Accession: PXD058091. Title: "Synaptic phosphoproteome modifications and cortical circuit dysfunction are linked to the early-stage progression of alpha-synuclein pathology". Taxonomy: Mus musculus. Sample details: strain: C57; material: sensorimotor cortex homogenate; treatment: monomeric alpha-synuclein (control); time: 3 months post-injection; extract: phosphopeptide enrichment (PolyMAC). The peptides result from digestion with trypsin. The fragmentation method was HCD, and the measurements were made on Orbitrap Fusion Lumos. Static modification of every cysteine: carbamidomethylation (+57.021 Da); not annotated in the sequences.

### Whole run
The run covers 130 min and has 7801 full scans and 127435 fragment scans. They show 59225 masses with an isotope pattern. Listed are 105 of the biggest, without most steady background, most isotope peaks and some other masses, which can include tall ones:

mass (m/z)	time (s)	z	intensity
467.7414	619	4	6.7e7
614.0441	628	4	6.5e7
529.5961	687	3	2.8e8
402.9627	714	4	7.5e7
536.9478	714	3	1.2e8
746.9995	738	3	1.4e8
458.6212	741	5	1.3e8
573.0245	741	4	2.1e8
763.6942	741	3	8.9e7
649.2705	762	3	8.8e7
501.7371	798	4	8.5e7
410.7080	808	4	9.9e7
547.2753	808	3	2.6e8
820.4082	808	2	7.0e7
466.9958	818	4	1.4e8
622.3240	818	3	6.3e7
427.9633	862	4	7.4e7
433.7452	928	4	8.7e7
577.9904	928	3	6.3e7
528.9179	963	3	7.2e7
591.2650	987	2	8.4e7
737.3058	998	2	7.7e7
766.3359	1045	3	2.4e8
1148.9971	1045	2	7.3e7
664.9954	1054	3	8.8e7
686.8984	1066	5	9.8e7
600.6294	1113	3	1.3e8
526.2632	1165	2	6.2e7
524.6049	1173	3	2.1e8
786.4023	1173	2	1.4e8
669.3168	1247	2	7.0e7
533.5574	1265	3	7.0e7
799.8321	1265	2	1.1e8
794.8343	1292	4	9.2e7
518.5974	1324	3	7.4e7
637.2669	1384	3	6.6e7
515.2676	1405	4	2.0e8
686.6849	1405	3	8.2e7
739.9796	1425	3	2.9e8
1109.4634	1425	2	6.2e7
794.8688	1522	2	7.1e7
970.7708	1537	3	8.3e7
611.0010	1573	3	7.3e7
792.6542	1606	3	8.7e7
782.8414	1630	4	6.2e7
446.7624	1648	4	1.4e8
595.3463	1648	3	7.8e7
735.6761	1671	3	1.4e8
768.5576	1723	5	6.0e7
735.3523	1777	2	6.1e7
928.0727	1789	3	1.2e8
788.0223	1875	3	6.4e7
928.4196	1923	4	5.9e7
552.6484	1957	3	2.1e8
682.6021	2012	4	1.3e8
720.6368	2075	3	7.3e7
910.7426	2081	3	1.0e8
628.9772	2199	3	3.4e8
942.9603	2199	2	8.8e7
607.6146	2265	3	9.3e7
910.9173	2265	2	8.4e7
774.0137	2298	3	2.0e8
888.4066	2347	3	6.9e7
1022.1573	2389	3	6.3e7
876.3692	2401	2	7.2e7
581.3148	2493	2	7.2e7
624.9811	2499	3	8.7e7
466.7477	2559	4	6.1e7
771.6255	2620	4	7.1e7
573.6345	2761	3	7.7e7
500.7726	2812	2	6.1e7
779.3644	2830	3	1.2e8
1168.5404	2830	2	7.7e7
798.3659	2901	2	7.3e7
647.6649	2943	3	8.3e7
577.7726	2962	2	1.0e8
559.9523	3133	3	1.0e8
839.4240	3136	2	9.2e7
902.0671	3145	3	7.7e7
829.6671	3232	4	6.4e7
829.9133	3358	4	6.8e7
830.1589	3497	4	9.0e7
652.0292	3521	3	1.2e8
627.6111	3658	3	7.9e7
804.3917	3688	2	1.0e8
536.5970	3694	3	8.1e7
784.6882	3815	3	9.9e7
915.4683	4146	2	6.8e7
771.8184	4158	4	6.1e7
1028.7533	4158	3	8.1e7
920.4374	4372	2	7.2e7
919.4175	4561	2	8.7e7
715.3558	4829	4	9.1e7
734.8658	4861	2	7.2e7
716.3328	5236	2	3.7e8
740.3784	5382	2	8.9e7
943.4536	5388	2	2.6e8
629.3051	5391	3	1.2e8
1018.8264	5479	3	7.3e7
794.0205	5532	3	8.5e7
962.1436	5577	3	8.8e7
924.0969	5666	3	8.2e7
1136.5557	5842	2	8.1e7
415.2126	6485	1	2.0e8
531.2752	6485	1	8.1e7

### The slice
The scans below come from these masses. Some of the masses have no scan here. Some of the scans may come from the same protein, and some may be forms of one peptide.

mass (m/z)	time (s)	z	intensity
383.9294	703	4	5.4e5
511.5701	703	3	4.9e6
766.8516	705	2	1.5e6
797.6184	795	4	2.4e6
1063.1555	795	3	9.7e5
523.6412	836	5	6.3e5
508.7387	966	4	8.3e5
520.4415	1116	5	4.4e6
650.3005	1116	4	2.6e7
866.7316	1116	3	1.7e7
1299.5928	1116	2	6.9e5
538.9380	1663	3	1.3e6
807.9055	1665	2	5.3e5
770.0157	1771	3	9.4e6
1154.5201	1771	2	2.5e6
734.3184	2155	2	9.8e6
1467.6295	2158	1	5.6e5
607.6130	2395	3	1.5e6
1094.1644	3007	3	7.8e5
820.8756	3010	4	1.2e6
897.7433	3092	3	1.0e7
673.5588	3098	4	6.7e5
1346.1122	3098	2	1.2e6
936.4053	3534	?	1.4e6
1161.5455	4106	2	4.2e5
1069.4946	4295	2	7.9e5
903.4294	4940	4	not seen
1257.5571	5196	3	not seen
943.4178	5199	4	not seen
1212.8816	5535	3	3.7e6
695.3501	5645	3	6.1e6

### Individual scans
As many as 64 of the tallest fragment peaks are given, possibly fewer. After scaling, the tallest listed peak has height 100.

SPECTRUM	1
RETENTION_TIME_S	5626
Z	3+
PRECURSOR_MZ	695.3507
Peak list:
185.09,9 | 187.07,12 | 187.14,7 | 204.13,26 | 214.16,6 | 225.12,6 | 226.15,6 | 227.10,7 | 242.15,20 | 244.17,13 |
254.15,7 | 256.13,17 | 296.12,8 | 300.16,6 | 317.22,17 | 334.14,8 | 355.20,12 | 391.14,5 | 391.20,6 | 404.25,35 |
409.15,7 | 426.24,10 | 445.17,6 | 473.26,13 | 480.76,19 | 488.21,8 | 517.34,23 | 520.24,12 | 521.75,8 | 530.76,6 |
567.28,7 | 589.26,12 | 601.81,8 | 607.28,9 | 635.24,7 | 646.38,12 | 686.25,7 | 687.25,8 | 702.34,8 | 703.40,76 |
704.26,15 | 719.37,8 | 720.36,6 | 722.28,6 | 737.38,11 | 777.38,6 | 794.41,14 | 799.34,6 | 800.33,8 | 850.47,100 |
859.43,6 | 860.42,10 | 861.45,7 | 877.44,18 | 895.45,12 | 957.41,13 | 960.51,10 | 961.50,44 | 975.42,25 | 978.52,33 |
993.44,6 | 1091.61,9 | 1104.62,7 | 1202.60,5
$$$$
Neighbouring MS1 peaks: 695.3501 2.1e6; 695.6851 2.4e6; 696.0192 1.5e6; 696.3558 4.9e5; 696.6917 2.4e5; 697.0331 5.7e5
Call: QLS(ph)PESLGTLQFGELSLGK - 0.98
Peaks accounted for: 187.07 -> internal-GE | 204.13 -> y2 | 214.16 -> a2 | 225.12 -> b2-NH3 | 227.10 -> internal-PE | 242.15 -> b2 | 300.16 -> internal-GEL | 317.22 -> y3 | 334.14 -> internal-FGE | 391.14 -> b3-H2O | 404.25 -> y4 | 409.15 -> b3 | 480.76 -> y9-H2O(2+) | 517.34 -> y5 | 635.24 -> b5 | 646.38 -> y6 | 703.40 -> y7 | 704.26 -> b6-H2O | 722.28 -> b6 | 737.38 -> b7-H3PO4 | 794.41 -> b8-H3PO4 | 850.47 -> y8 | 895.45 -> b9-H3PO4 | 960.51 -> y9-H2O | 961.50 -> y9-NH3 | 975.42 -> b9-H2O | 978.52 -> y9 | 993.44 -> b9 | 1091.61 -> y10

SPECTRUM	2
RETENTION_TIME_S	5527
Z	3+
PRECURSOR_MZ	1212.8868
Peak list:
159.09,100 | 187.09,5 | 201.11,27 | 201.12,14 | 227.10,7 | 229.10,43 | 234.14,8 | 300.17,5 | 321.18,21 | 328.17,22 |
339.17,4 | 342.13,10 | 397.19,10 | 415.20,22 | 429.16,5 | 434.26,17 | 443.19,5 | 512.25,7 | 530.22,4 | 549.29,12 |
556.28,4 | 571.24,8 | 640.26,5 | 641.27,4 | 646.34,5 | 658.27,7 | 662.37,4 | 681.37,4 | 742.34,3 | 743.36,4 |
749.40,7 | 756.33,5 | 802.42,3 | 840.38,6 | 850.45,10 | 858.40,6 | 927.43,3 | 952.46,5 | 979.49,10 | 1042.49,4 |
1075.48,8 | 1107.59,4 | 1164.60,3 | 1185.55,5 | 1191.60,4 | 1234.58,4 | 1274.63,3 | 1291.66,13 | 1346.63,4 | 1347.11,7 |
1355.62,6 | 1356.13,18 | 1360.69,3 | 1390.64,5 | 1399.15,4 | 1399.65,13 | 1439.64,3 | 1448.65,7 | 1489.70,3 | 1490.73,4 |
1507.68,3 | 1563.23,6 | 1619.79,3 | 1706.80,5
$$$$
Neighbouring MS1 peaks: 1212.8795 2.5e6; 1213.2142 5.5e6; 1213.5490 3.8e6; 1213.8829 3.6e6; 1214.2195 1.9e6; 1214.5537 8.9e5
Call: DLWPMVSPEDTQSLSFSEES(ph)PSKETSLDISSK - 0.45; else DLWPMVS(ph)PEDTQSLSFSEESPSKETSLDISSK - 0.15; else DLWPMVSPEDTQSLS(ph)FSEESPSKETSLDISSK - 0.10; else DLWPMVSPEDTQS(ph)LSFSEESPSKETSLDISSK - 0.10
The doubt is over which residue is modified.
Peaks accounted for, assuming the first: 159.09 -> immonium W | 201.11 -> internal-PM-CO | 201.12 -> a2 | 227.10 -> internal-PE | 229.10 -> internal-PM | 234.14 -> y2 | 300.17 -> internal-LW | 321.18 -> y3 | 328.17 -> internal-PMV | 342.13 -> internal-PED | 397.19 -> b3-H2O | 415.20 -> b3 | 429.16 -> internal-SPED | 434.26 -> y4 | 512.25 -> b4 | 549.29 -> y5 | 571.24 -> internal-PEDTQ | 646.34 -> y12(2+) | 658.27 -> internal-PEDTQS | 662.37 -> y6 | 749.40 -> y7 | 850.45 -> y8 | 979.49 -> y9 | 1107.59 -> y10 | 1274.63 -> y12-NH3 | 1291.66 -> y12 | 1355.62 -> y25-H3PO4(2+) | 1356.13 -> y25-H3PO4(2+) M+1 | 1360.69 -> y13-H3PO4 | 1399.15 -> y26-H3PO4(2+)

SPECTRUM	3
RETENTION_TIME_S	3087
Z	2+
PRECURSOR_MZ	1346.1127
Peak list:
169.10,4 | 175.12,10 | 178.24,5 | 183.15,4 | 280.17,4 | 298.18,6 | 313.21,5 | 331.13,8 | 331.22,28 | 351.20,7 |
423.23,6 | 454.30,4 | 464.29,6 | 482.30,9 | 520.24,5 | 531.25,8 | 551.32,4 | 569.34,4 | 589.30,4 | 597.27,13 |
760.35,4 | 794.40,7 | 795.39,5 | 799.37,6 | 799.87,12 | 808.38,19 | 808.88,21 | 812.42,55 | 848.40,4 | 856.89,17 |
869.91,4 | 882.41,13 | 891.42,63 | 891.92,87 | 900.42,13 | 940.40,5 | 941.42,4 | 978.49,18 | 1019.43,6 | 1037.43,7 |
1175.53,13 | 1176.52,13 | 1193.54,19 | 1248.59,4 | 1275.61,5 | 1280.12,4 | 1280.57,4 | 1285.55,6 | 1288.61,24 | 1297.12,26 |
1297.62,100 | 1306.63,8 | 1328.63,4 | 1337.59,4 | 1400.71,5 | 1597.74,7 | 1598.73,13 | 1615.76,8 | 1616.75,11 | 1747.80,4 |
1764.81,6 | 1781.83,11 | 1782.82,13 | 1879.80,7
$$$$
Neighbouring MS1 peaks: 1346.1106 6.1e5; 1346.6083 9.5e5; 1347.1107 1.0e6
Call: APISLSQDPS(ph)PPLN(deam)GSTTSCGPDRR - 0.90
Peaks accounted for: 169.10 -> b2 | 175.12 -> y1 | 280.17 -> internal-PIS-H2O | 298.18 -> internal-PIS | 313.21 -> y2-H2O | 331.13 -> internal-SQD | 331.22 -> y2 | 351.20 -> b4-H2O | 423.23 -> internal-PPLN(deam) | 454.30 -> a5 | 464.29 -> b5-H2O | 482.30 -> b5 | 551.32 -> b6-H2O | 760.35 -> y6 | 794.40 -> b8-H2O | 795.39 -> b8-NH3 | 799.37 -> y15-H2O(2+) | 799.87 -> y15-NH3(2+) | 808.38 -> y15(2+) | 808.88 -> y15(2+) M+1 | 812.42 -> b8 | 891.42 -> y17-H3PO4(2+) | 891.92 -> y17-H3PO4(2+) M+1 | 940.40 -> y17(2+) | 978.49 -> b10-H3PO4 | 1175.53 -> y11-H2O | 1193.54 -> y11 | 1297.12 -> precursor-H3PO4(2+) | 1337.59 -> precursor-NH3(2+) | 1400.71 -> b14-H3PO4 | 1597.74 -> y15-H2O | 1598.73 -> y15-NH3 | 1615.76 -> y15 | 1616.75 -> y15 M+1 | 1781.83 -> y17-H3PO4 | 1782.82 -> y17-H3PO4 M+1 | 1879.80 -> y17

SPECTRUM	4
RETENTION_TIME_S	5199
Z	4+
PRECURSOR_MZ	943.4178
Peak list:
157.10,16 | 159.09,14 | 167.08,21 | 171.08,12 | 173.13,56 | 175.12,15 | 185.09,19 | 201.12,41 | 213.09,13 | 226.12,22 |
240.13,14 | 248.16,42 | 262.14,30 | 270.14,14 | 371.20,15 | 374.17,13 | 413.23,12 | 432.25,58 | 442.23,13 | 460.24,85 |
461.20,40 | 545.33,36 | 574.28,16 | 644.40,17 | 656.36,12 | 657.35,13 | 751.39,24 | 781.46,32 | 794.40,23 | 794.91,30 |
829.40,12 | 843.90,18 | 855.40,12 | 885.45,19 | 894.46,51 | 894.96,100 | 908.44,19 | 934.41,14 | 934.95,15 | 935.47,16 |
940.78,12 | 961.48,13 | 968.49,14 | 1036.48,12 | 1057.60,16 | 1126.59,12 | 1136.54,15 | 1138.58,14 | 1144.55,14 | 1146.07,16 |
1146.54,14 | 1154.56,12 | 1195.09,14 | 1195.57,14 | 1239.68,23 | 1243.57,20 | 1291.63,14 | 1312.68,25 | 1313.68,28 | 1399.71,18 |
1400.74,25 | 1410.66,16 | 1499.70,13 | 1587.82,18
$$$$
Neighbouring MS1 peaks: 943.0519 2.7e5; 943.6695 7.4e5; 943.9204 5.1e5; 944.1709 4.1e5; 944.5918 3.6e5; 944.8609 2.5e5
Call: SPFEIIS(ph)PPAS(ph)PPEMTGQRVPSAPGQES(ph)PVPDTK - 0.15; else SPFEIIS(ph)PPAS(ph)PPEMT(ph)GQRVPSAPGQESPVPDTK - 0.15; else SPFEIIS(ph)PPAS(ph)PPEMTGQRVPS(ph)APGQESPVPDTK - 0.10; else SPFEIIS(ph)PPASPPEMTGQRVPS(ph)APGQES(ph)PVPDTK - 0.05
The doubt is over which residue is modified.
Peaks accounted for, assuming the first: 157.10 -> a2 | 167.08 -> b2-H2O | 185.09 -> b2 | 248.16 -> y2 | 442.23 -> y4-H2O | 460.24 -> y4 | 461.20 -> b4 | 656.36 -> y6

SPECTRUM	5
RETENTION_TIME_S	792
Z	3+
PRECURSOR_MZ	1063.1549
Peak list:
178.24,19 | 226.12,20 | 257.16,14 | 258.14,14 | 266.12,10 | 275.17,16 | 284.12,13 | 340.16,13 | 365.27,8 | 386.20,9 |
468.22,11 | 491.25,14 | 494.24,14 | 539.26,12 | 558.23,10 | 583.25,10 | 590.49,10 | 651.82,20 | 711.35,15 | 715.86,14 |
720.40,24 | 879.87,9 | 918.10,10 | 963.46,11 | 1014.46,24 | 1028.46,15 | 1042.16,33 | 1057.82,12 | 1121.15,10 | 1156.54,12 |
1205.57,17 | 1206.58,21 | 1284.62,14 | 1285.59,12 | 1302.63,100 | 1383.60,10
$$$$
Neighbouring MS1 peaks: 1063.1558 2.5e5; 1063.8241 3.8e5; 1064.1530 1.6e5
Call: DSVM(ox)HQKDEALDEENKPGGQQDKTSEQK - 0.90
Peaks accounted for: 257.16 -> y2-H2O | 258.14 -> y2-NH3 | 266.12 -> internal-HQ | 275.17 -> y2 | 284.12 -> b3-H2O | 340.16 -> internal-PGGQ | 386.20 -> y3-H2O | 468.22 -> internal-PGGQQ | 491.25 -> y4 | 583.25 -> internal-PGGQQD | 651.82 -> y12(2+) | 715.86 -> y13(2+) | 720.40 -> y6 | 963.46 -> y8 | 1205.57 -> y11 | 1206.58 -> b11-CH4SO | 1284.62 -> y12-H2O | 1285.59 -> y12-NH3 | 1302.63 -> y12 | 1383.60 -> b25-H2O(2+)

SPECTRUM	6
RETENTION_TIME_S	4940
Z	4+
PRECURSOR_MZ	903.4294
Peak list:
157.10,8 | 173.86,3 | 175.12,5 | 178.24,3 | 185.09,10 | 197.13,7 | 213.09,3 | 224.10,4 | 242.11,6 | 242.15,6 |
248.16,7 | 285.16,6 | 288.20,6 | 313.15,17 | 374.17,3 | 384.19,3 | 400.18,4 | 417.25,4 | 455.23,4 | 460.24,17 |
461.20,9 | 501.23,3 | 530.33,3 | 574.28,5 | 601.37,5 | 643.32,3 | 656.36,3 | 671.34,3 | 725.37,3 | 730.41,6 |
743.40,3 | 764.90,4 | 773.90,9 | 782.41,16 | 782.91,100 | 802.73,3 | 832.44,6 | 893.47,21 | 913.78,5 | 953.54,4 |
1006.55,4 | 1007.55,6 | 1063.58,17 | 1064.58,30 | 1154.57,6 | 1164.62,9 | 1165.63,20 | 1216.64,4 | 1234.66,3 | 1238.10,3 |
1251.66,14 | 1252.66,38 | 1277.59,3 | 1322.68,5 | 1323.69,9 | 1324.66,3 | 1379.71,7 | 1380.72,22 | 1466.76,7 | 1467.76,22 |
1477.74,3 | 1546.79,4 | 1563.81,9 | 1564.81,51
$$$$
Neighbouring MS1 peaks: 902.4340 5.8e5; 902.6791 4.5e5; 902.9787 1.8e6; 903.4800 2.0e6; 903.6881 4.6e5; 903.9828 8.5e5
Call: SPFEIIS(ph)PPASPPEMTGQRVPSAPGQESPVPDTK - 0.50; else SPFEIISPPAS(ph)PPEMTGQRVPSAPGQESPVPDTK - 0.30
The doubt is over which residue is modified.
Peaks accounted for, assuming the first: 157.10 -> a2 | 185.09 -> b2 | 248.16 -> y2 | 460.24 -> y4 | 461.20 -> b4 | 574.28 -> b5 | 656.36 -> y6 | 725.37 -> y7-H2O | 743.40 -> y7 | 1154.57 -> y11 | 1238.10 -> y24-NH3(2+) | 1277.59 -> b24(2+) | 1477.74 -> b29-H3PO4(2+)
Probably mixed in: AAVPSGASTGIYEALELR, 2+, precursor 902.98. Ions: 175.12 -> y1 | 242.15 -> b3 | 288.20 -> y2 | 417.25 -> y3 | 530.33 -> y4 | 601.37 -> y5 | 730.41 -> y6 | 893.47 -> y7 | 1006.55 -> y8 | 1063.58 -> y9 | 1164.62 -> y10 | 1251.66 -> y11 | 1379.71 -> y13

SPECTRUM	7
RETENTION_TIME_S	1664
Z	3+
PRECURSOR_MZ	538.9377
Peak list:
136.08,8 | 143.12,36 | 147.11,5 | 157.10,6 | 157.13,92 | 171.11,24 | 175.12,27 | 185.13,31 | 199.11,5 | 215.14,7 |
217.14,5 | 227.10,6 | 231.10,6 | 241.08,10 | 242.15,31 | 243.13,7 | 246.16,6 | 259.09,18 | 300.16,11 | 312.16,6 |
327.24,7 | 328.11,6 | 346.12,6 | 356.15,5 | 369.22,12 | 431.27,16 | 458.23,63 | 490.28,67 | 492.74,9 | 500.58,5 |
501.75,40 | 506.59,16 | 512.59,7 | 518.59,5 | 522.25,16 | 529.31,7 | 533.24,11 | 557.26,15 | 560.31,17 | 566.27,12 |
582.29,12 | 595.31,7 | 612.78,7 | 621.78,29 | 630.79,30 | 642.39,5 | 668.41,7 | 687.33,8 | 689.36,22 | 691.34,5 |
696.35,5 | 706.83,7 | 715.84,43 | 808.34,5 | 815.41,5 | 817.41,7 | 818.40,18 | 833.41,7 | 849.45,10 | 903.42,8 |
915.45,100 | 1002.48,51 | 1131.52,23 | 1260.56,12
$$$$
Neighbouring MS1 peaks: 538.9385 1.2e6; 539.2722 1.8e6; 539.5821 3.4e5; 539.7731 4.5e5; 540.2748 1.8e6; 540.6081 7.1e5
Call: ALGLEESPEEEGKAR - 0.99
Peaks accounted for: 143.12 -> internal-LG-CO | 157.13 -> a2 | 171.11 -> internal-LG | 175.12 -> y1 | 185.13 -> b2 | 199.11 -> internal-PE-CO | 215.14 -> internal-LE-CO | 227.10 -> internal-PE | 231.10 -> internal-EE-CO | 241.08 -> internal-EE-H2O | 242.15 -> b3 | 243.13 -> internal-LE | 246.16 -> y2 | 259.09 -> internal-EE | 300.16 -> internal-GLE | 328.11 -> internal-EES-H2O | 346.12 -> internal-EES | 356.15 -> internal-PEE | 431.27 -> y4 | 458.23 -> y8(2+) | 492.74 -> y9-H2O(2+) | 501.75 -> y9(2+) | 557.26 -> y10-H2O(2+) | 560.31 -> y5 | 566.27 -> y10(2+) | 595.31 -> b6-H2O | 621.78 -> y11-H2O(2+) | 630.79 -> y11(2+) | 687.33 -> y12(2+) | 689.36 -> y6 | 706.83 -> y13-H2O(2+) | 715.84 -> y13(2+) | 818.40 -> y7 | 915.45 -> y8 | 1002.48 -> y9 | 1131.52 -> y10 | 1260.56 -> y11

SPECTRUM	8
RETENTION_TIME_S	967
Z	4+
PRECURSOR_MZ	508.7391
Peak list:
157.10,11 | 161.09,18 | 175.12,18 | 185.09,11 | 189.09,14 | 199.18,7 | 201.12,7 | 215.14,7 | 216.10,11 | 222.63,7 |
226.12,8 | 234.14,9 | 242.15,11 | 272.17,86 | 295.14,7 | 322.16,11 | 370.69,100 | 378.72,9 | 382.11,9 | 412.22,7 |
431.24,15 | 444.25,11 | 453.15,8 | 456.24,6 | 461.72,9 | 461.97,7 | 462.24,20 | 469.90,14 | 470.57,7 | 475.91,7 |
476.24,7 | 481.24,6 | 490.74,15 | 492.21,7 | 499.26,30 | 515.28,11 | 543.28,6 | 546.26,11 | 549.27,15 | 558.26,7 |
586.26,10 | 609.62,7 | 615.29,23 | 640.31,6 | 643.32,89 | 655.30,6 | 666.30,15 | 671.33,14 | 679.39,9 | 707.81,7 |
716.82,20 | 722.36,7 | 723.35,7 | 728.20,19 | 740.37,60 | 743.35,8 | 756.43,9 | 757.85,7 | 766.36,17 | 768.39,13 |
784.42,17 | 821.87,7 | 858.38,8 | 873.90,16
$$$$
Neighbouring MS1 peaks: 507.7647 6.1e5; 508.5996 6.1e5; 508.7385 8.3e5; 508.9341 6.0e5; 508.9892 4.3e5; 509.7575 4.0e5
Call: STPSQVTSEEKDGHSPMSK - 0.99
Peaks accounted for: 161.09 -> a2 | 189.09 -> b2 | 234.14 -> y2 | 412.22 -> internal-PSQV | 461.72 -> y17(4+) | 461.97 -> y17(4+) M+1 | 462.24 -> y4 | 549.27 -> y5 | 558.26 -> y10(2+) | 615.29 -> y17(3+) | 666.30 -> y12(2+) | 707.81 -> y13-H2O(2+) | 716.82 -> y13(2+) | 743.35 -> y7 | 757.85 -> y14-NH3(2+) | 766.36 -> y14(2+) | 821.87 -> y15-NH3(2+) | 858.38 -> y8 | 873.90 -> y16(2+)

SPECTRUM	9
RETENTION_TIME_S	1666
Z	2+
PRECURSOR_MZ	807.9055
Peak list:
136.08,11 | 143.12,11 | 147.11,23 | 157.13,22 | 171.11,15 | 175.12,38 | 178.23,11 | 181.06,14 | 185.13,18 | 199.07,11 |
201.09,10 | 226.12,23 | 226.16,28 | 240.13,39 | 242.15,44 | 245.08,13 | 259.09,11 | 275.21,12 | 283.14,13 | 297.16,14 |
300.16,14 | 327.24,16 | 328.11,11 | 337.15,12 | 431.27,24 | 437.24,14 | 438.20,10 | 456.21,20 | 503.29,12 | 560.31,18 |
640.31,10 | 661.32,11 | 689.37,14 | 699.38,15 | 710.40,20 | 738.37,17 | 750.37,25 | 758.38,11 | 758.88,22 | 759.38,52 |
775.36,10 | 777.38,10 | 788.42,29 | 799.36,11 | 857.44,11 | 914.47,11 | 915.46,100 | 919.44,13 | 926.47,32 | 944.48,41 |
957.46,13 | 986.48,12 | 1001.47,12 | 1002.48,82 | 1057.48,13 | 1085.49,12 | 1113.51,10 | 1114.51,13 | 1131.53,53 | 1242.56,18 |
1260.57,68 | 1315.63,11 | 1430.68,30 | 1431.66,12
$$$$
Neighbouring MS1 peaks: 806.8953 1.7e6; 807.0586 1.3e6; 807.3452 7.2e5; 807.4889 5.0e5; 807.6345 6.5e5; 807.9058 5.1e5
The same neutral mass as scan 7, at another charge and at about the same time. Shared peaks include scan 7's y1, y4, y5, y6, y8, y9, y10 and y11.
Call: ALGLEESPEEEGKAR - 0.99
Peaks accounted for: 143.12 -> internal-LG-CO | 157.13 -> a2 | 171.11 -> internal-LG | 175.12 -> y1 | 185.13 -> b2 | 242.15 -> b3 | 259.09 -> internal-EE | 300.16 -> internal-GLE | 431.27 -> y4 | 560.31 -> y5 | 689.37 -> y6 | 915.46 -> y8 | 1002.48 -> y9 | 1113.51 -> y10-H2O | 1114.51 -> y10-NH3 | 1131.53 -> y10 | 1242.56 -> y11-H2O | 1260.57 -> y11 | 1430.68 -> y13

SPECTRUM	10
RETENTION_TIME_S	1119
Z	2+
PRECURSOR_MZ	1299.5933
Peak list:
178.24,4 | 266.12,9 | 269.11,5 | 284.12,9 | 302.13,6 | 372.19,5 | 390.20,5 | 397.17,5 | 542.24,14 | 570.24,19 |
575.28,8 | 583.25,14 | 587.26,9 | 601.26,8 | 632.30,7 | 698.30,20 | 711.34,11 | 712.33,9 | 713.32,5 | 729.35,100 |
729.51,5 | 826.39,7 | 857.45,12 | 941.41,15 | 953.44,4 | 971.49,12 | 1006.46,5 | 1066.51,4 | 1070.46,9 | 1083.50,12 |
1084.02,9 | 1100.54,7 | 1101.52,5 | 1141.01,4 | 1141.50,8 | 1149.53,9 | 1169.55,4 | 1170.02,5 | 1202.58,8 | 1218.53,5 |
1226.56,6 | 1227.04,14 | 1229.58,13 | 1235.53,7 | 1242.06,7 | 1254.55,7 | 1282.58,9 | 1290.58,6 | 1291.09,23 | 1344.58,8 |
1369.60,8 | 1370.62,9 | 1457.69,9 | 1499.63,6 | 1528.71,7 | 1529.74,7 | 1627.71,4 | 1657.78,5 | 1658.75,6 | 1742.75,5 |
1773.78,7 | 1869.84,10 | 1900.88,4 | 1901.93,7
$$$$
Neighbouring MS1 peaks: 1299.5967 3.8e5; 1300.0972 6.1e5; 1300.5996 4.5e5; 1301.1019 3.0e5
Call: DSVMHQKDEALDEENKPGGQQDK - 0.99
Peaks accounted for: 266.12 -> internal-HQ | 269.11 -> internal-MH | 284.12 -> b3-H2O | 302.13 -> b3 | 372.19 -> y3-H2O | 390.20 -> y3 | 397.17 -> internal-MHQ | 542.24 -> a5 | 570.24 -> b5 | 575.28 -> y5 | 583.25 -> internal-PGGQQD | 632.30 -> y6 | 698.30 -> b6 | 711.34 -> y7-H2O | 712.33 -> y7-NH3 | 729.35 -> y7 | 826.39 -> b7 | 857.45 -> y8 | 941.41 -> b8 | 971.49 -> y9 | 1006.46 -> y18-NH3(2+) | 1070.46 -> b9 | 1083.50 -> y19(2+) | 1100.54 -> y10 | 1141.50 -> b10 | 1226.56 -> b22(2+) | 1229.58 -> y11 | 1242.06 -> y22(2+) | 1290.58 -> precursor-H2O(2+) | 1291.09 -> precursor-NH3(2+) | 1344.58 -> y12 | 1369.60 -> b12 | 1457.69 -> y13 | 1528.71 -> y14 | 1627.71 -> b14 | 1657.78 -> y15 | 1869.84 -> b16 | 1900.88 -> y17

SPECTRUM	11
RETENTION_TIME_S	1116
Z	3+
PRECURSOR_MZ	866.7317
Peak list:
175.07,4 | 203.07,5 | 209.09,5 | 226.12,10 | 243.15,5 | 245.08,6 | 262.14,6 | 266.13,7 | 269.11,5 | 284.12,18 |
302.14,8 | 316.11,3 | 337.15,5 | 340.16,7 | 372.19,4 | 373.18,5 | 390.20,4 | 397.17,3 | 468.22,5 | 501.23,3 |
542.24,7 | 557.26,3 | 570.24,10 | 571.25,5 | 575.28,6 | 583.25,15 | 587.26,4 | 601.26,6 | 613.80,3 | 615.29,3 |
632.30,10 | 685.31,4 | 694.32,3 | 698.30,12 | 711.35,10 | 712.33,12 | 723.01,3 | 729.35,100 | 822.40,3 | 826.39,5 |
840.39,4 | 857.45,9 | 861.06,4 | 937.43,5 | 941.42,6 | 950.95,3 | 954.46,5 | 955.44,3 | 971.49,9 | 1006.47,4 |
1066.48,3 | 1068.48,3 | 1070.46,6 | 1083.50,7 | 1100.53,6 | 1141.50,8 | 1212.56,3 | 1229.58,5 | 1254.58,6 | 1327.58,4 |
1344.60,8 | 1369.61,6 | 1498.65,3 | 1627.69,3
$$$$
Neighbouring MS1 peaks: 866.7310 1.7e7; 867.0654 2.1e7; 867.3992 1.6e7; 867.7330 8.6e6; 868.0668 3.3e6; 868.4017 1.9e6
Same neutral mass as scan 10, at another charge and at about the same time. The peaks in common include scan 10's y6, y7, y8, y9, y10, y11, y12 and y19(2+).
Call: DSVMHQKDEALDEENKPGGQQDK - 0.99
Peaks accounted for: 175.07 -> a2 | 203.07 -> b2 | 243.15 -> internal-NK | 245.08 -> internal-DE | 262.14 -> y2 | 266.13 -> internal-HQ | 269.11 -> internal-MH | 284.12 -> b3-H2O | 302.14 -> b3 | 316.11 -> internal-DEA | 340.16 -> internal-PGGQ | 372.19 -> y3-H2O | 373.18 -> y3-NH3 | 390.20 -> y3 | 397.17 -> internal-MHQ | 468.22 -> internal-PGGQQ | 501.23 -> y4-NH3 | 542.24 -> a5 | 570.24 -> b5 | 571.25 -> b10(2+) | 575.28 -> y5 | 583.25 -> internal-PGGQQD | 615.29 -> y11(2+) | 632.30 -> y6 | 685.31 -> b12(2+) | 698.30 -> b6 | 711.35 -> y7-H2O | 712.33 -> y7-NH3 | 729.35 -> y7 | 826.39 -> b7 | 857.45 -> y8 | 861.06 -> precursor-NH3(3+) | 941.42 -> b8 | 950.95 -> y17(2+) | 971.49 -> y9 | 1006.47 -> y18-NH3(2+) | 1070.46 -> b9 | 1083.50 -> y19(2+) | 1100.53 -> y10 | 1141.50 -> b10 | 1212.56 -> y11-NH3 | 1229.58 -> y11 | 1254.58 -> b11 | 1327.58 -> y12-NH3 | 1344.60 -> y12 | 1369.61 -> b12 | 1498.65 -> b13 | 1627.69 -> b14

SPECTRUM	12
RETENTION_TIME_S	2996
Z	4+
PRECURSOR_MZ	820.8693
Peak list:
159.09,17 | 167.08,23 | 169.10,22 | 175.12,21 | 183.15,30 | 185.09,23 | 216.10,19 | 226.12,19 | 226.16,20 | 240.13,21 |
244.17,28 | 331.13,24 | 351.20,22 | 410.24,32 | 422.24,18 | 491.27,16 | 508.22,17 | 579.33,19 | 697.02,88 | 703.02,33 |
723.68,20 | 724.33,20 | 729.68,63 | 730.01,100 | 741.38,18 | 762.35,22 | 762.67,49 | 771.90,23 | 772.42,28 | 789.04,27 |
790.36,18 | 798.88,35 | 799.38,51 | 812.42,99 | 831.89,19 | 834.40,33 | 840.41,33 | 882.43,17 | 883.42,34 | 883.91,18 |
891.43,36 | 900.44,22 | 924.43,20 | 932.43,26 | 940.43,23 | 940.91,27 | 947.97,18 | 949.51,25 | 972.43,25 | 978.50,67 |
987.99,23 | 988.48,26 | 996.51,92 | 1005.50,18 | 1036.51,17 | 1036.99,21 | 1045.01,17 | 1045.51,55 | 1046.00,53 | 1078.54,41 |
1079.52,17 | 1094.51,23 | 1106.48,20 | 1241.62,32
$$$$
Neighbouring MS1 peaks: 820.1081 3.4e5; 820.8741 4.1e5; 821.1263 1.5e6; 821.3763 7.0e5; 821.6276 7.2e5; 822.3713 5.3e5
Call: APISLSQDPS(ph)PPLNGSTTSCGPDRRTPS(ph)PK - 0.55; else APIS(ph)LSQDPSPPLNGSTTSCGPDRRTPS(ph)PK - 0.05; else APISLSQDPSPPLNGS(ph)TTSCGPDRRTPS(ph)PK - 0.05
The doubt is over which residue is modified.
Peaks accounted for, assuming the first: 169.10 -> b2 | 226.16 -> y2-H2O | 244.17 -> y2 | 351.20 -> b4-H2O | 410.24 -> y4-H3PO4 | 508.22 -> y4 | 812.42 -> b8 | 900.44 -> y17-H3PO4(2+) | 940.43 -> y17-H2O(2+) | 940.91 -> y17-NH3(2+) | 978.50 -> b10-H3PO4 | 1005.50 -> y19-H3PO4(2+) | 1036.51 -> y8 | 1046.00 -> y19-NH3(2+) | 1094.51 -> y20-NH3(2+)

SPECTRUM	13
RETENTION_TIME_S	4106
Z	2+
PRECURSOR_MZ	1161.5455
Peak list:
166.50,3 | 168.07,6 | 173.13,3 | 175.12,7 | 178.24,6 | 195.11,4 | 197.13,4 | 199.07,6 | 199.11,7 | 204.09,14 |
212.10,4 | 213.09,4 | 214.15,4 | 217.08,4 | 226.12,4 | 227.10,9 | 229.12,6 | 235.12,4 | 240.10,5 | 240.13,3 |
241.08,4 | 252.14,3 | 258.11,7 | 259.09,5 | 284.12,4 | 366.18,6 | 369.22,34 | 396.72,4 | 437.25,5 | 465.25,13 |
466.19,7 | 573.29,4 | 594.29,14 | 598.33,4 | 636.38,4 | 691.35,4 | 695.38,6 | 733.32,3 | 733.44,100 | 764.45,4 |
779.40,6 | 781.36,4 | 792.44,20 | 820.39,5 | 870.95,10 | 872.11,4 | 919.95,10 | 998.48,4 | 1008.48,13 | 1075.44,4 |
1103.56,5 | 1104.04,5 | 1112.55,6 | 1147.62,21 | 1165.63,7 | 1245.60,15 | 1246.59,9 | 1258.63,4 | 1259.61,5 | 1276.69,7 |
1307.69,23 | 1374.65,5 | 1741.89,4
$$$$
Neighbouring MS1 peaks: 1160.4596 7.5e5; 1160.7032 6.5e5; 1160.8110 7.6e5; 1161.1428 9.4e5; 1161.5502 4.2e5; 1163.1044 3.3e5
Call: QEPEPGPNVEPSFT(ph)PPAVPPR - 0.70; else QEPEPGPNVEPS(ph)FTPPAVPPR - 0.20
The doubt is over which residue is modified.
Peaks accounted for, assuming the first: 175.12 -> y1 | 195.11 -> internal-PP | 197.13 -> internal-VP | 199.11 -> internal-EP-CO | 212.10 -> internal-PN | 227.10 -> internal-EP | 229.12 -> internal-VE | 240.10 -> b2-H2O | 241.08 -> b2-NH3 | 252.14 -> internal-PGP | 258.11 -> b2 | 284.12 -> internal-EPG | 366.18 -> internal-PGPN | 369.22 -> y3 | 465.25 -> internal-PGPNV | 466.19 -> b4-H2O | 594.29 -> internal-PGPNVE | 636.38 -> y6 | 733.44 -> y7 | 870.95 -> y17-H3PO4(2+) | 919.95 -> y17(2+) | 1112.55 -> precursor-H3PO4(2+) | 1147.62 -> y11-H3PO4 | 1245.60 -> y11 | 1374.65 -> y12

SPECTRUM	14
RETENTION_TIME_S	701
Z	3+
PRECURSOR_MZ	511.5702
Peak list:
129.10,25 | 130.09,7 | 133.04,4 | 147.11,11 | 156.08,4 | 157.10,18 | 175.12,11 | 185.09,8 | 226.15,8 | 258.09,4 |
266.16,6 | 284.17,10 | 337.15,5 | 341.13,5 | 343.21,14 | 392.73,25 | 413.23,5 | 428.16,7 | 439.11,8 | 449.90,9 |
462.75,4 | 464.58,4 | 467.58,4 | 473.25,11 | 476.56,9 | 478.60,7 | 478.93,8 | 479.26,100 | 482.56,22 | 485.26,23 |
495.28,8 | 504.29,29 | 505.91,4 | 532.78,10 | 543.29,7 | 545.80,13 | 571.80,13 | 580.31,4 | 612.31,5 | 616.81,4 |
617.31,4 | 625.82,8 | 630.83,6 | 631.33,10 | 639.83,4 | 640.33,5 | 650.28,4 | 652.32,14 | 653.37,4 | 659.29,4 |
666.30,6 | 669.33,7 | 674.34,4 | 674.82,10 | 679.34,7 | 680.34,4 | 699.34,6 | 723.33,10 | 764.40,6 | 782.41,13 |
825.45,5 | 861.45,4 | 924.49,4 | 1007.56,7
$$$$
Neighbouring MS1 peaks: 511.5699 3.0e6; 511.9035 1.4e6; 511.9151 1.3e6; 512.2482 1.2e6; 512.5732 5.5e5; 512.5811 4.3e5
Call: SPCT(ph)PKEQQLHK - 0.99
Peaks accounted for: 129.10 -> y1-H2O | 130.09 -> y1-NH3 | 133.04 -> immonium C(cam) | 147.11 -> y1 | 157.10 -> a2 | 185.09 -> b2 | 266.16 -> y2-H2O | 284.17 -> y2 | 428.16 -> b4-H3PO4 | 439.11 -> internal-PCT(ph) | 482.56 -> y11(3+) | 495.28 -> y8-H2O(2+) | 504.29 -> y8(2+) | 545.80 -> y9-H3PO4(2+) | 625.82 -> y10-H3PO4(2+) | 653.37 -> y5 | 666.30 -> y10-NH3(2+) | 674.34 -> y11-H3PO4(2+) | 723.33 -> y11(2+) | 764.40 -> y6-H2O | 782.41 -> y6 | 1007.56 -> y8

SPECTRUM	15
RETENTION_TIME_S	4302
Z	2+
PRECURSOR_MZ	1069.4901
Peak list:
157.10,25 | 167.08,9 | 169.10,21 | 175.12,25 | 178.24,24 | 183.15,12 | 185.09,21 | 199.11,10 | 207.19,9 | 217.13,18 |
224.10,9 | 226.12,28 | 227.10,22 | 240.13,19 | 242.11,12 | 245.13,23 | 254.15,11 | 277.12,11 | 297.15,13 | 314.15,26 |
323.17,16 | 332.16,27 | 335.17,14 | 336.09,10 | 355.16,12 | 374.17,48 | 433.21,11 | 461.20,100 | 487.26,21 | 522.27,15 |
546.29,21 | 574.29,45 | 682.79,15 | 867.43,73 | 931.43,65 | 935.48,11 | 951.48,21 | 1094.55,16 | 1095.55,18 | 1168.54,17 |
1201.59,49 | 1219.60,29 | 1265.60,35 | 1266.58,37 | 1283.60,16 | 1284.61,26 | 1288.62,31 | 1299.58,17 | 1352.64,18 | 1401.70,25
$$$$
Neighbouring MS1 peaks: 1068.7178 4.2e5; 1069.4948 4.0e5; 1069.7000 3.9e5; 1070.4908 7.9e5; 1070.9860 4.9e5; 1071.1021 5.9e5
Call: SPFEIIS(ph)PPASPPEM(ox)TGQR picked at isotope +1 - 0.75; else SPFEIISPPAS(ph)PPEM(ox)TGQR picked at isotope +1 - 0.15
The doubt is over which residue is modified.
Peaks accounted for, assuming the first: 157.10 -> a2 | 167.08 -> b2-H2O | 175.12 -> y1 | 185.09 -> b2 | 314.15 -> b3-H2O | 332.16 -> b3 | 374.17 -> internal-PFE | 433.21 -> a4 | 461.20 -> b4 | 487.26 -> internal-PFEI | 546.29 -> a5 | 574.29 -> b5 | 867.43 -> y8-CH4SO | 931.43 -> y8 | 1168.54 -> y11-H2O | 1265.60 -> y12-H2O | 1266.58 -> y12-NH3 | 1283.60 -> y12 | 1284.61 -> y12 M+1

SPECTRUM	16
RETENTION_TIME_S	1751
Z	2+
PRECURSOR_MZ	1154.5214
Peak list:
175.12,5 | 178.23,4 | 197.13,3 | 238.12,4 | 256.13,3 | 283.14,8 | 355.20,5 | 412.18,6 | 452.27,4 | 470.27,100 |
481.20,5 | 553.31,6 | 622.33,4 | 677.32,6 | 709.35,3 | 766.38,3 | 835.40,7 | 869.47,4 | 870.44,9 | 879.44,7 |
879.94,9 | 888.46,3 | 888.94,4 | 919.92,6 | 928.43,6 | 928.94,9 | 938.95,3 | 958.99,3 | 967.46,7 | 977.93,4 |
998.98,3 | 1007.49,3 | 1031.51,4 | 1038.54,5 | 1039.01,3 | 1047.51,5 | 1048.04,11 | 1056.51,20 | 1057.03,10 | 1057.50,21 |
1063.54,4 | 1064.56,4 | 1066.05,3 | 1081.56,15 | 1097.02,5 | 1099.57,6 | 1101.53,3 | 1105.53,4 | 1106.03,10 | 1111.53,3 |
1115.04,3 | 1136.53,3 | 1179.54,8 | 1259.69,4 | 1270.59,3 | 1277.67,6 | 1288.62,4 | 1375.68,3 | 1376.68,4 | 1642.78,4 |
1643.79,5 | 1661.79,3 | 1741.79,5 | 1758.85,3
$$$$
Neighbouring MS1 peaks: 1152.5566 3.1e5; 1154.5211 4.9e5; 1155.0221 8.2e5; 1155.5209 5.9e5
Call: VPSAPGQES(ph)PVPDTKST(ph)PPTR - 0.85
Peaks accounted for: 175.12 -> y1 | 197.13 -> b2 | 238.12 -> internal-PSA-H2O | 256.13 -> internal-PSA | 283.14 -> internal-PGQ | 355.20 -> b4 | 412.18 -> internal-PGQE | 452.27 -> y4-H2O | 470.27 -> y4 | 553.31 -> y5-H3PO4 | 766.38 -> b8 | 835.40 -> b9-H3PO4 | 869.47 -> y8-H3PO4 | 928.43 -> y17-H3PO4(2+) | 928.94 -> y17-H3PO4(2+) M+1 | 967.46 -> y8 | 1007.49 -> y19-H3PO4(2+) | 1031.51 -> b11-H3PO4 | 1081.56 -> y10-H3PO4 | 1105.53 -> precursor-H3PO4(2+) | 1106.03 -> precursor-H3PO4(2+) M+1 | 1179.54 -> y10 | 1277.67 -> y12-H3PO4 | 1375.68 -> y12 | 1376.68 -> y12 M+1

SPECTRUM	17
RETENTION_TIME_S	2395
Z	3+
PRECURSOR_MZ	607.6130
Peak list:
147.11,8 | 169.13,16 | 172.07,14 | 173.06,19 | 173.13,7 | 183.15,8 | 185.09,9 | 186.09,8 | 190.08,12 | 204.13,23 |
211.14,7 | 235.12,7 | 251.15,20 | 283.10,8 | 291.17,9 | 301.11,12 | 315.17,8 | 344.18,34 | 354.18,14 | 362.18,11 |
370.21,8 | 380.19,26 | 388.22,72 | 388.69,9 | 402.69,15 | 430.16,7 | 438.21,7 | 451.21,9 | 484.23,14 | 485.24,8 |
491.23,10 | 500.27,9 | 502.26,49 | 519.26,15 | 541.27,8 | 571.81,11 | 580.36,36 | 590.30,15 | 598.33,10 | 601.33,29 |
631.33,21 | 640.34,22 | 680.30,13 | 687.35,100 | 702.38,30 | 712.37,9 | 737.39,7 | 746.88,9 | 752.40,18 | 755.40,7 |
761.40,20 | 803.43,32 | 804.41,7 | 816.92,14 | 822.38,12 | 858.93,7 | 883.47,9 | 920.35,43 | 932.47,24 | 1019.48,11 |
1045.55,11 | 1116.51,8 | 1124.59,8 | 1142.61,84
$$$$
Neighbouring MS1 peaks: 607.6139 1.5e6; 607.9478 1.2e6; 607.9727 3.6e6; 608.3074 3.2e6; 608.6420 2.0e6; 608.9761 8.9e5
Call: ETS(ph)PTRGEPVPAWEGK - 0.95
Peaks accounted for: 147.11 -> y1 | 204.13 -> y2 | 315.17 -> y3-H2O | 344.18 -> y6(2+) | 519.26 -> y4 | 687.35 -> y6 | 712.37 -> y13(2+) | 746.88 -> y14-H3PO4(2+) | 883.47 -> y8 | 920.35 -> b8-H2O

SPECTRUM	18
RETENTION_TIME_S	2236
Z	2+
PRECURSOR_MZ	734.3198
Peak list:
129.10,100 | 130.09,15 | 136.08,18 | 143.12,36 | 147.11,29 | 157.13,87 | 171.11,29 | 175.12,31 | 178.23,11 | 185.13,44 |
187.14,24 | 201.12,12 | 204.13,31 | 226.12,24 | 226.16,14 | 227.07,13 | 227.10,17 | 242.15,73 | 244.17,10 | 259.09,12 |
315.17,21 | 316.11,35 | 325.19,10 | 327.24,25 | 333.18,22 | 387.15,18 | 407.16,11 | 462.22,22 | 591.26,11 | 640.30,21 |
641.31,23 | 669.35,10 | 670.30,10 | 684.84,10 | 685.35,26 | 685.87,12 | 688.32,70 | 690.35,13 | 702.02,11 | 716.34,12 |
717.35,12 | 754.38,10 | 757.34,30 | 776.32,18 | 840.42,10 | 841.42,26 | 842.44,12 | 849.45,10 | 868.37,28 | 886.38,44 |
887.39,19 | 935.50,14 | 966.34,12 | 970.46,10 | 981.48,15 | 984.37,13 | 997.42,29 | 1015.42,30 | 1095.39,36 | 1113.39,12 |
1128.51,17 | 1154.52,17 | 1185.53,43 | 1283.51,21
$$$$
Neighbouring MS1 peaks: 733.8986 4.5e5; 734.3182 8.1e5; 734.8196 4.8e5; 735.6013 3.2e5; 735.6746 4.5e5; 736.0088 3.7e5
Relative to scan 7, the neutral mass is about 147.17 Da lighter. Recurring here: that scan's b2 and b3. Moved by the same mass: scan 7's y11 to 1113.39 (y9 here).
Call: ALGLEES(ph)PEEEGK - 0.99
Peaks accounted for: 129.10 -> y1-H2O | 130.09 -> y1-NH3 | 143.12 -> internal-LG-CO | 147.11 -> y1 | 157.13 -> a2 | 171.11 -> internal-LG | 185.13 -> b2 | 204.13 -> y2 | 227.10 -> internal-PE | 242.15 -> b3 | 259.09 -> internal-EE | 315.17 -> y3-H2O | 316.11 -> internal-EEG | 333.18 -> y3 | 462.22 -> y4 | 591.26 -> y5 | 670.30 -> y6-H2O | 688.32 -> y6 | 757.34 -> y7-H3PO4 | 886.38 -> y8-H3PO4 | 966.34 -> y8-H2O | 1015.42 -> y9-H3PO4 | 1095.39 -> y9-H2O | 1113.39 -> y9 | 1128.51 -> y10-H3PO4 | 1185.53 -> y11-H3PO4 | 1283.51 -> y11

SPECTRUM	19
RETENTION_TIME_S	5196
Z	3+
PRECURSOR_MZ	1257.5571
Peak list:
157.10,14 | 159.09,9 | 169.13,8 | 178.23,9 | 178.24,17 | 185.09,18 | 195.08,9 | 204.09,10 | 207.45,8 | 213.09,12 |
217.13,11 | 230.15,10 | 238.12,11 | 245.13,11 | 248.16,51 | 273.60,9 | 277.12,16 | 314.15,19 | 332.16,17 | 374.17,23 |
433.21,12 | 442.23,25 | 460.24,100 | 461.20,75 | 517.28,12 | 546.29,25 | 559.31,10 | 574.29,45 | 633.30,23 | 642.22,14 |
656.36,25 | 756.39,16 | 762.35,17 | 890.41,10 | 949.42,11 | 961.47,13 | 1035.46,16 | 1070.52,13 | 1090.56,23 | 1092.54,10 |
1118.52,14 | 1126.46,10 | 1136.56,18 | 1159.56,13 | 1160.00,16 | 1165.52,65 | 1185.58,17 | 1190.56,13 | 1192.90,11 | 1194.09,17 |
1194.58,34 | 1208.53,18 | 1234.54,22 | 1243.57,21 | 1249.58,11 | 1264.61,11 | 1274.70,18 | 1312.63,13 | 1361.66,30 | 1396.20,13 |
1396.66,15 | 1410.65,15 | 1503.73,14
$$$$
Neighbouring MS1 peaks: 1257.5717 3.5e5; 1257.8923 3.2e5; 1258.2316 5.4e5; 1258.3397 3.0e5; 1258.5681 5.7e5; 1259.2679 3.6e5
Call: SPFEIIS(ph)PPAS(ph)PPEMTGQRVPSAPGQES(ph)PVPDTK - 0.85
Peaks accounted for: 157.10 -> a2 | 185.09 -> b2 | 213.09 -> internal-PD | 217.13 -> internal-PF-CO | 230.15 -> y2-H2O | 245.13 -> internal-PF | 248.16 -> y2 | 277.12 -> internal-FE | 314.15 -> b3-H2O | 332.16 -> b3 | 374.17 -> internal-PFE | 433.21 -> a4 | 442.23 -> y4-H2O | 460.24 -> y4 | 461.20 -> b4 | 546.29 -> a5 | 559.31 -> y5 | 574.29 -> b5 | 656.36 -> y6 | 756.39 -> b7-H3PO4 | 1136.56 -> y11-H3PO4 | 1194.09 -> y23-H3PO4(2+) | 1194.58 -> y23-H3PO4(2+) M+1 | 1234.54 -> y11

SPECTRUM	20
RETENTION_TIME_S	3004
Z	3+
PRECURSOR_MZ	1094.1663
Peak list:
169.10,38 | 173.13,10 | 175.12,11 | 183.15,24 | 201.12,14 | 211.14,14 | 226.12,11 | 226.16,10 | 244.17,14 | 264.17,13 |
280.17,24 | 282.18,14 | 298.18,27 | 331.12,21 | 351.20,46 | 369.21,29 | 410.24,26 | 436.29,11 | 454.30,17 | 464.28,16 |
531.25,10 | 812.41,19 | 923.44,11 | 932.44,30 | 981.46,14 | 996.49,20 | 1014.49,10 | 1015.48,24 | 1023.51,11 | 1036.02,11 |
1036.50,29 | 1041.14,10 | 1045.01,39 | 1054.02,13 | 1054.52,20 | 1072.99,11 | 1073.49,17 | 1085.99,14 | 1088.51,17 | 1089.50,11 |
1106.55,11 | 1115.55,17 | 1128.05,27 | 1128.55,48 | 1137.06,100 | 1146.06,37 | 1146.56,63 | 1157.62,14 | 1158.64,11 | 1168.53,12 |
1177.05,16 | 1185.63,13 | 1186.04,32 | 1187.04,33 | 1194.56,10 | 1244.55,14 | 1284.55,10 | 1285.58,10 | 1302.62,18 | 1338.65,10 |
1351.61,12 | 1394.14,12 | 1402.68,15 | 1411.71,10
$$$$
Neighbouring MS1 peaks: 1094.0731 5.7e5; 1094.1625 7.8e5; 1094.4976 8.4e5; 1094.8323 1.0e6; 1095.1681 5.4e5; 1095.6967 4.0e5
Call: APISLSQDPS(ph)PPLNGSTTSCGPDRRTPS(ph)PK - 0.60; else APISLSQDPS(ph)PPLNGSTTSCGPDRRT(ph)PSPK - 0.05; else APISLSQDPSPPLNGSTTSCGPDRRT(ph)PS(ph)PK - 0.05
The doubt is over which residue is modified.
Peaks accounted for, assuming the first: 169.10 -> b2 | 226.16 -> y2-H2O | 244.17 -> y2 | 264.17 -> b3-H2O | 280.17 -> internal-PIS-H2O | 282.18 -> b3 | 298.18 -> internal-PIS | 331.12 -> internal-SQD | 351.20 -> b4-H2O | 369.21 -> b4 | 410.24 -> y4-H3PO4 | 464.28 -> b5-H2O | 812.41 -> b8 | 1036.50 -> y8 | 1054.02 -> y20-H3PO4(2+) | 1054.52 -> y20-H3PO4(2+) M+1 | 1115.55 -> y9-H2O | 1186.04 -> y22-H3PO4(2+)

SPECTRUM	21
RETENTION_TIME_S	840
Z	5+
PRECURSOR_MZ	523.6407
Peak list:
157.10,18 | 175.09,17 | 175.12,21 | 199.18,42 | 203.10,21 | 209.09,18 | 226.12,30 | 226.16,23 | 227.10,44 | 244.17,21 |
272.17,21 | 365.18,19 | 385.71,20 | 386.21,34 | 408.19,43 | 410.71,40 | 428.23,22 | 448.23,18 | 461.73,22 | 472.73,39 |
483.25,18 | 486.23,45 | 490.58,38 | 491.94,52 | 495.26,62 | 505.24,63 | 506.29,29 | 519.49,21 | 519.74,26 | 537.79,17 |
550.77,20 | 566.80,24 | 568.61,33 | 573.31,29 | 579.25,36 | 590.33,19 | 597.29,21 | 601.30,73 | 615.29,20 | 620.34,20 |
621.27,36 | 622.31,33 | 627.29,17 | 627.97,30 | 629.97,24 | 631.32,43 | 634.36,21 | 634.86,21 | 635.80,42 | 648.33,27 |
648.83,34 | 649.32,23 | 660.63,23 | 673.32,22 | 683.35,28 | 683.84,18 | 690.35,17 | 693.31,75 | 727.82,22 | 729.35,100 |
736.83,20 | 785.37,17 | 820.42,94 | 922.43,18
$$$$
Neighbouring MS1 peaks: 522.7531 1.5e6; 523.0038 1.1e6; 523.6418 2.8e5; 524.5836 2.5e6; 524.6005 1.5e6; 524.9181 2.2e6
Compared with scan 11, the neutral mass is about 15.99 Da heavier. Recurring here: scan 11's y7 and y11(2+). Shifted by that mass, divided by the ion's charge: that scan's b10(2+) to 579.25, b12(2+) to 693.31.
Call: DSVM(ox)HQKDEALDEENKPGGQQDK - 0.60
Peaks accounted for: 365.18 -> y7(2+) | 550.77 -> y10(2+) | 579.25 -> b10(2+) | 615.29 -> y11(2+) | 635.80 -> b11(2+) | 693.31 -> b12(2+) | 729.35 -> y7

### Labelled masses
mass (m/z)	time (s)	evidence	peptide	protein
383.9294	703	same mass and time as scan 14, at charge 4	SPCT(ph)PKEQQLHK	Map1a
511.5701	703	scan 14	SPCT(ph)PKEQQLHK	Map1a
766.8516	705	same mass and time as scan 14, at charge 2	SPCT(ph)PKEQQLHK	Map1a
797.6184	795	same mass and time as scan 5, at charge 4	DSVM(ox)HQKDEALDEENKPGGQQDKTSEQK	Map1a
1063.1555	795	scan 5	DSVM(ox)HQKDEALDEENKPGGQQDKTSEQK	Map1a
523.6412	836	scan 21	DSVM(ox)HQKDEALDEENKPGGQQDK (uncertain)	Map1a, if the peptide is right
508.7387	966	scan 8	STPSQVTSEEKDGHSPMSK	Map1a
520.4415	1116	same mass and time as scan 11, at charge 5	DSVMHQKDEALDEENKPGGQQDK	Map1a
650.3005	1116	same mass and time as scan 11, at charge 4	DSVMHQKDEALDEENKPGGQQDK	Map1a
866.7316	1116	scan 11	DSVMHQKDEALDEENKPGGQQDK	Map1a
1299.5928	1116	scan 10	DSVMHQKDEALDEENKPGGQQDK	Map1a
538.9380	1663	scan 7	ALGLEESPEEEGKAR	Map1a
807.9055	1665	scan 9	ALGLEESPEEEGKAR	Map1a
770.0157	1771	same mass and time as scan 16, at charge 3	VPSAPGQES(ph)PVPDTKST(ph)PPTR	Map1a
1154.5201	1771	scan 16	VPSAPGQES(ph)PVPDTKST(ph)PPTR	Map1a
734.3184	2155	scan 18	ALGLEES(ph)PEEEGK	Map1a
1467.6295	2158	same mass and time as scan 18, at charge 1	ALGLEES(ph)PEEEGK	Map1a
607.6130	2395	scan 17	ETS(ph)PTRGEPVPAWEGK	Map1a
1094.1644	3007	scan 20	APISLSQDPS(ph)PPLNGSTTSCGPDRRTPS(ph)PK (uncertain)	Map1a, if the peptide is right
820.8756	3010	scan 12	APISLSQDPS(ph)PPLNGSTTSCGPDRRTPS(ph)PK (uncertain)	Map1a, if the peptide is right
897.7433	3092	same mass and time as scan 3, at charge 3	APISLSQDPS(ph)PPLN(deam)GSTTSCGPDRR	Map1a
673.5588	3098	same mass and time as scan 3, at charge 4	APISLSQDPS(ph)PPLN(deam)GSTTSCGPDRR	Map1a
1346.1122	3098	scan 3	APISLSQDPS(ph)PPLN(deam)GSTTSCGPDRR	Map1a
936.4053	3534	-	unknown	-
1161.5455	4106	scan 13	QEPEPGPNVEPSFT(ph)PPAVPPR (site uncertain)	Map1a
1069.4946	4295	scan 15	SPFEIIS(ph)PPASPPEM(ox)TGQR picked at isotope +1 (site uncertain)	Map1a
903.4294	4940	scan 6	SPFEIIS(ph)PPASPPEMTGQRVPSAPGQESPVPDTK (uncertain)	Map1a, if the peptide is right
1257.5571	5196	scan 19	SPFEIIS(ph)PPAS(ph)PPEMTGQRVPSAPGQES(ph)PVPDTK	Map1a
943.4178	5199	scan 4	SPFEIIS(ph)PPAS(ph)PPEMTGQRVPSAPGQES(ph)PVPDTK (only a guess)	Map1a, if the peptide is right
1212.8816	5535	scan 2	DLWPMVSPEDTQSLSFSEES(ph)PSKETSLDISSK (only a guess)	Map1a, if the peptide is right
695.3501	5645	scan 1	QLS(ph)PESLGTLQFGELSLGK	Map1a

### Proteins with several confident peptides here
- Scans 1, 3, 5, 7, 8, 9, 10, 11, 13, 14, 15, 16, 17, 18 and 19: 13 peptides of Microtubule-associated protein 1A (Map1a, Q9QYR6). These scans cover residues 1159-1170, 1203-1221, 1369-1396, 1600-1614, 1632-1647, 1762-1801, 2018-2063 and 2623-2641 of its 2776 residues. Scans 2, 4, 6, 12, 20 and 21 may belong here too.